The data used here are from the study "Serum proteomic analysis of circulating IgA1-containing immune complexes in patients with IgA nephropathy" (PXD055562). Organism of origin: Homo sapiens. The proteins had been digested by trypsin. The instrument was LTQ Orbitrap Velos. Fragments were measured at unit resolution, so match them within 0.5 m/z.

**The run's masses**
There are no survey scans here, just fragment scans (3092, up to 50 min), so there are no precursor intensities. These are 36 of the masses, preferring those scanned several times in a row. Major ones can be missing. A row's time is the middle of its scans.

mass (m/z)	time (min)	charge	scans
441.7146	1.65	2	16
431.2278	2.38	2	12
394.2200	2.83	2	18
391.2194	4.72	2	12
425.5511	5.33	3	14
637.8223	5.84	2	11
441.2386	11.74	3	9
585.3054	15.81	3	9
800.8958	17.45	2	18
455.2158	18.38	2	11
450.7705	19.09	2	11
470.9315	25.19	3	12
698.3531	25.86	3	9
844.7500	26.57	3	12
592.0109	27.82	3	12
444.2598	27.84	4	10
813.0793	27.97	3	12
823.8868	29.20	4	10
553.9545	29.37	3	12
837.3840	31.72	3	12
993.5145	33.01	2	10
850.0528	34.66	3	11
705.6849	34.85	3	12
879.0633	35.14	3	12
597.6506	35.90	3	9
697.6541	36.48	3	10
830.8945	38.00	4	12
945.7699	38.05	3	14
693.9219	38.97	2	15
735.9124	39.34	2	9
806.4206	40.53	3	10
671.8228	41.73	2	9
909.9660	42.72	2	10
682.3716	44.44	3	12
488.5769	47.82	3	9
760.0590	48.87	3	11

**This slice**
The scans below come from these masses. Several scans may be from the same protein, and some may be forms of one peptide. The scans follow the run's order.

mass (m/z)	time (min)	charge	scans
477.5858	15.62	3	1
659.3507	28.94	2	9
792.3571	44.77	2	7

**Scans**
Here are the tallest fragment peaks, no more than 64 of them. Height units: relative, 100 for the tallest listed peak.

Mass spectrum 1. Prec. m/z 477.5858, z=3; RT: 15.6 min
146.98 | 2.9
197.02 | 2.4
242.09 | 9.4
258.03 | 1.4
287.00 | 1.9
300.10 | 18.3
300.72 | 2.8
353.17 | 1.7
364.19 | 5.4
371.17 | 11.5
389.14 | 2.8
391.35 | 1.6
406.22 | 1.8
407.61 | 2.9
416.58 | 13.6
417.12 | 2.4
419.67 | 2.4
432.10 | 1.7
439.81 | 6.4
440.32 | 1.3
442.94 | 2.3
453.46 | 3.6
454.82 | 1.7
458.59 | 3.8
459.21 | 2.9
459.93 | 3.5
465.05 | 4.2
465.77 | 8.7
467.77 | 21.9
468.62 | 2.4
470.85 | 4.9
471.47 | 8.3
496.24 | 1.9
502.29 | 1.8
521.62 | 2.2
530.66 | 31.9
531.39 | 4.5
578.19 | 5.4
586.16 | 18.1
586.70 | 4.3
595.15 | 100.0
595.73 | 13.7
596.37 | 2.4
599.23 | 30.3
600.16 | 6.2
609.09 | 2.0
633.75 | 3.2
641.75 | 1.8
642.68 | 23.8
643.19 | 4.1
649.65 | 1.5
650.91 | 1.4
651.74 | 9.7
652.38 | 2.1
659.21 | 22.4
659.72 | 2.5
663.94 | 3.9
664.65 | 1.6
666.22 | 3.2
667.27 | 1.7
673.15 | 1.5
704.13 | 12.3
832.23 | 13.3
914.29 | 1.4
Fragment matches:
m/z 595.15: y10++
m/z 530.66: y9++
m/z 642.68: b11++
m/z 659.21: y11++
m/z 586.16: y10-H2O++ or y10-NH3++
m/z 471.47: b8++
m/z 146.98: y1
Possible sequences:
1. NQELLQSQLTEK | very low

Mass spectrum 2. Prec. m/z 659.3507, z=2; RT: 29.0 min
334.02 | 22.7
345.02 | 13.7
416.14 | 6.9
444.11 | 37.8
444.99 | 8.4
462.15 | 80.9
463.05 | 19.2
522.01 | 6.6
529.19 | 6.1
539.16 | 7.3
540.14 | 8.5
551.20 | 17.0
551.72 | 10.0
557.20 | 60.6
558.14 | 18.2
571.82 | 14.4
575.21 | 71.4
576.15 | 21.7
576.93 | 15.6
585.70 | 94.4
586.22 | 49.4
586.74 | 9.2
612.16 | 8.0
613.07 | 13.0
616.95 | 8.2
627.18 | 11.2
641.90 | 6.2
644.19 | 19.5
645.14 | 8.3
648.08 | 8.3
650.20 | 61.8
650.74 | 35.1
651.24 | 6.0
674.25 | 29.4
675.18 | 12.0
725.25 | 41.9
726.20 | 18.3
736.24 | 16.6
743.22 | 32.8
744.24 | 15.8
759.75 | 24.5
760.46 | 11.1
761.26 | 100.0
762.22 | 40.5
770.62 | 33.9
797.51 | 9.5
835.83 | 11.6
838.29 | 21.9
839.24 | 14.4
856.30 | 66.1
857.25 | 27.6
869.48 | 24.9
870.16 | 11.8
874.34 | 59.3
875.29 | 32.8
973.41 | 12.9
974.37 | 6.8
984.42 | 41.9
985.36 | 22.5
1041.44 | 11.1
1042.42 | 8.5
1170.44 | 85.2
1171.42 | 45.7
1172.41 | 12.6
Fragment matches:
m/z 761.26: y7
m/z 585.70: b11++
m/z 1170.44: b11
m/z 462.15: y4
m/z 575.21: y5
m/z 856.30: b8
m/z 650.20: p-H2O++
m/z 557.20: b5
m/z 874.34: y8
m/z 1171.42: b11 isotope
m/z 725.25: b7-H2O
m/z 984.42: b9
m/z 762.22: y7 isotope
m/z 444.11: b4
m/z 743.22: b7
m/z 875.29: y8 isotope
m/z 674.25: y6
m/z 857.25: b8 isotope
m/z 334.02: y3
m/z 985.36: b9 isotope
m/z 838.29: b8-H2O
m/z 576.15: y5 isotope
m/z 644.19: b6
m/z 463.05: y4 isotope
m/z 551.20: y10++
m/z 839.24: b8-H2O isotope
m/z 345.02: b3
m/z 973.41: y9
m/z 675.18: y6 isotope
m/z 627.18: b6-NH3
m/z 1041.44: b10
m/z 1042.42: b10 isotope
m/z 540.14: b5-NH3
m/z 444.99: b4 isotope
m/z 645.14: b6 isotope
m/z 539.16: b5-H2O
m/z 416.14: a4
m/z 974.37: y9 isotope
m/z 529.19: a5
Possible sequences:
1. TDQVLSVLKGEE | very high

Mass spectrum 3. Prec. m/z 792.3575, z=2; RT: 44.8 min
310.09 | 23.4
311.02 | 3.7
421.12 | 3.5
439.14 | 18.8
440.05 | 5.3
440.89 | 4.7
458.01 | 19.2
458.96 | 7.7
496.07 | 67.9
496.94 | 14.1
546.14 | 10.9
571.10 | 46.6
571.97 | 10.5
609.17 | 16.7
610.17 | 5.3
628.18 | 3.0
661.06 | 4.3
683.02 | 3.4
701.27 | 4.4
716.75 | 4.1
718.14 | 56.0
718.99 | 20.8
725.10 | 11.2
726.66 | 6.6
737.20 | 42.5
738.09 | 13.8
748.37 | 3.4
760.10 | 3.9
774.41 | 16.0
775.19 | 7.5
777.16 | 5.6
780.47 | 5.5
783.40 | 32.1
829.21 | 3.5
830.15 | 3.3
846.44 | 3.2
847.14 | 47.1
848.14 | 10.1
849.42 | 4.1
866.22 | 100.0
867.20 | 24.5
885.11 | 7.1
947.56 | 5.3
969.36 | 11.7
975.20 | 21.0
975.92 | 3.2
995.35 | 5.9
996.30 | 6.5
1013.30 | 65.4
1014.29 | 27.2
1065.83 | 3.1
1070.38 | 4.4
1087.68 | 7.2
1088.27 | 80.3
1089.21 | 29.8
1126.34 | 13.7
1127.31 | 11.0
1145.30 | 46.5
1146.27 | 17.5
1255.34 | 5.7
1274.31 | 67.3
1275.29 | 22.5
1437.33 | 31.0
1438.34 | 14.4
Fragment matches:
m/z 866.22: y7
m/z 1088.27: b9
m/z 496.07: y4
m/z 1274.31: b11
m/z 1013.30: y8
m/z 718.14: b6
m/z 847.14: b7
m/z 571.10: b5
m/z 1145.30: b10
m/z 737.20: y6
m/z 783.40: p-H2O++
m/z 1437.33: b12
m/z 1089.21: b9 isotope
m/z 1014.29: y8 isotope
m/z 867.20: y7 isotope
m/z 310.09: y2
m/z 1275.29: b11 isotope
m/z 975.20: b8
m/z 718.99: b6 isotope
m/z 458.01: b4
m/z 439.14: y3
m/z 1146.27: b10 isotope
m/z 609.17: y5
m/z 1438.34: b12 isotope
m/z 496.94: y4 isotope
m/z 738.09: y6 isotope
m/z 1126.34: y9
m/z 571.97: b5 isotope
m/z 848.14: b7 isotope
m/z 458.96: b4 isotope
m/z 996.30: y8-NH3
m/z 995.35: y8-H2O
m/z 1255.34: y10
m/z 610.17: y5 isotope
m/z 1070.38: b9-H2O
m/z 421.12: y3-H2O
m/z 829.21: b7-H2O
m/z 628.18: y10++
Possible sequences:
1. (-17.03)-QNCELFEQLGEYK | very high

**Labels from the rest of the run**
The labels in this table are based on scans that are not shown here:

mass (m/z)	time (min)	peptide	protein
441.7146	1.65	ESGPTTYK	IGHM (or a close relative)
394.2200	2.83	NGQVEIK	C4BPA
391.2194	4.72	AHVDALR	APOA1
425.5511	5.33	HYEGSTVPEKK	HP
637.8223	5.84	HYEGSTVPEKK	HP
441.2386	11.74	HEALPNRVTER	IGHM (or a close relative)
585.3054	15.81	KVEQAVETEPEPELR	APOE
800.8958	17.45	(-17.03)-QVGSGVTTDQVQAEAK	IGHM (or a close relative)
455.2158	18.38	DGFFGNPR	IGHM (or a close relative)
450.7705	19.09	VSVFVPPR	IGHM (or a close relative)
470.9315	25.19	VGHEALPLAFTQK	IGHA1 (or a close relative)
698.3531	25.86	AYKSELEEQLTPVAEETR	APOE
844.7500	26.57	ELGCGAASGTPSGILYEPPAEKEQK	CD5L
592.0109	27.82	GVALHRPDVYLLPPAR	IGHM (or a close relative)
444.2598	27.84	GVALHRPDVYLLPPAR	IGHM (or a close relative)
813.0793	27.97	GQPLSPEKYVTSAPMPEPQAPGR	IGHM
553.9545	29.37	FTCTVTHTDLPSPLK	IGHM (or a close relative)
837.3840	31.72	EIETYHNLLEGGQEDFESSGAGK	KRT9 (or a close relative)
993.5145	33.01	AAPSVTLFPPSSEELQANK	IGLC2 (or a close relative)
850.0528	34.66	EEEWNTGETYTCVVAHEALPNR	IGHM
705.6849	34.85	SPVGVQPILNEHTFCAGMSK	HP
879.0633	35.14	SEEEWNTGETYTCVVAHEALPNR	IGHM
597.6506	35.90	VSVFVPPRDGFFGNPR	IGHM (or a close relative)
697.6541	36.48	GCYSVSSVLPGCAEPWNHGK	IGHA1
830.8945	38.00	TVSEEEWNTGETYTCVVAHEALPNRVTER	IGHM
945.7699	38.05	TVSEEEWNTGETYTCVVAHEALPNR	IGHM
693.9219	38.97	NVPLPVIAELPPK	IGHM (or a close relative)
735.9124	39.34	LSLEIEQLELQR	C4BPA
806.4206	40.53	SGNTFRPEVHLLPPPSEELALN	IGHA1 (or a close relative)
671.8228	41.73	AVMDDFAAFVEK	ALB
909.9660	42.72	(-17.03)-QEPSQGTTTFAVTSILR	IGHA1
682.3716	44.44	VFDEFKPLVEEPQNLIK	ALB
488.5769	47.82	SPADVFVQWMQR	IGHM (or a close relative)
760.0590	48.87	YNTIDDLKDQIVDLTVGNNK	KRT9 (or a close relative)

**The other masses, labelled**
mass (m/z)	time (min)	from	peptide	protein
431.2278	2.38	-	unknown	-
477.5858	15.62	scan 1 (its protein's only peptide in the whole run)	NQELLQSQLTEK (only a guess)	USO1, if the peptide is right (rests on one peptide)
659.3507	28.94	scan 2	TDQVLSVLKGEE	APOC2
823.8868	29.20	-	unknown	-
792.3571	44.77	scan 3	(-17.03)-QNCELFEQLGEYK	ALB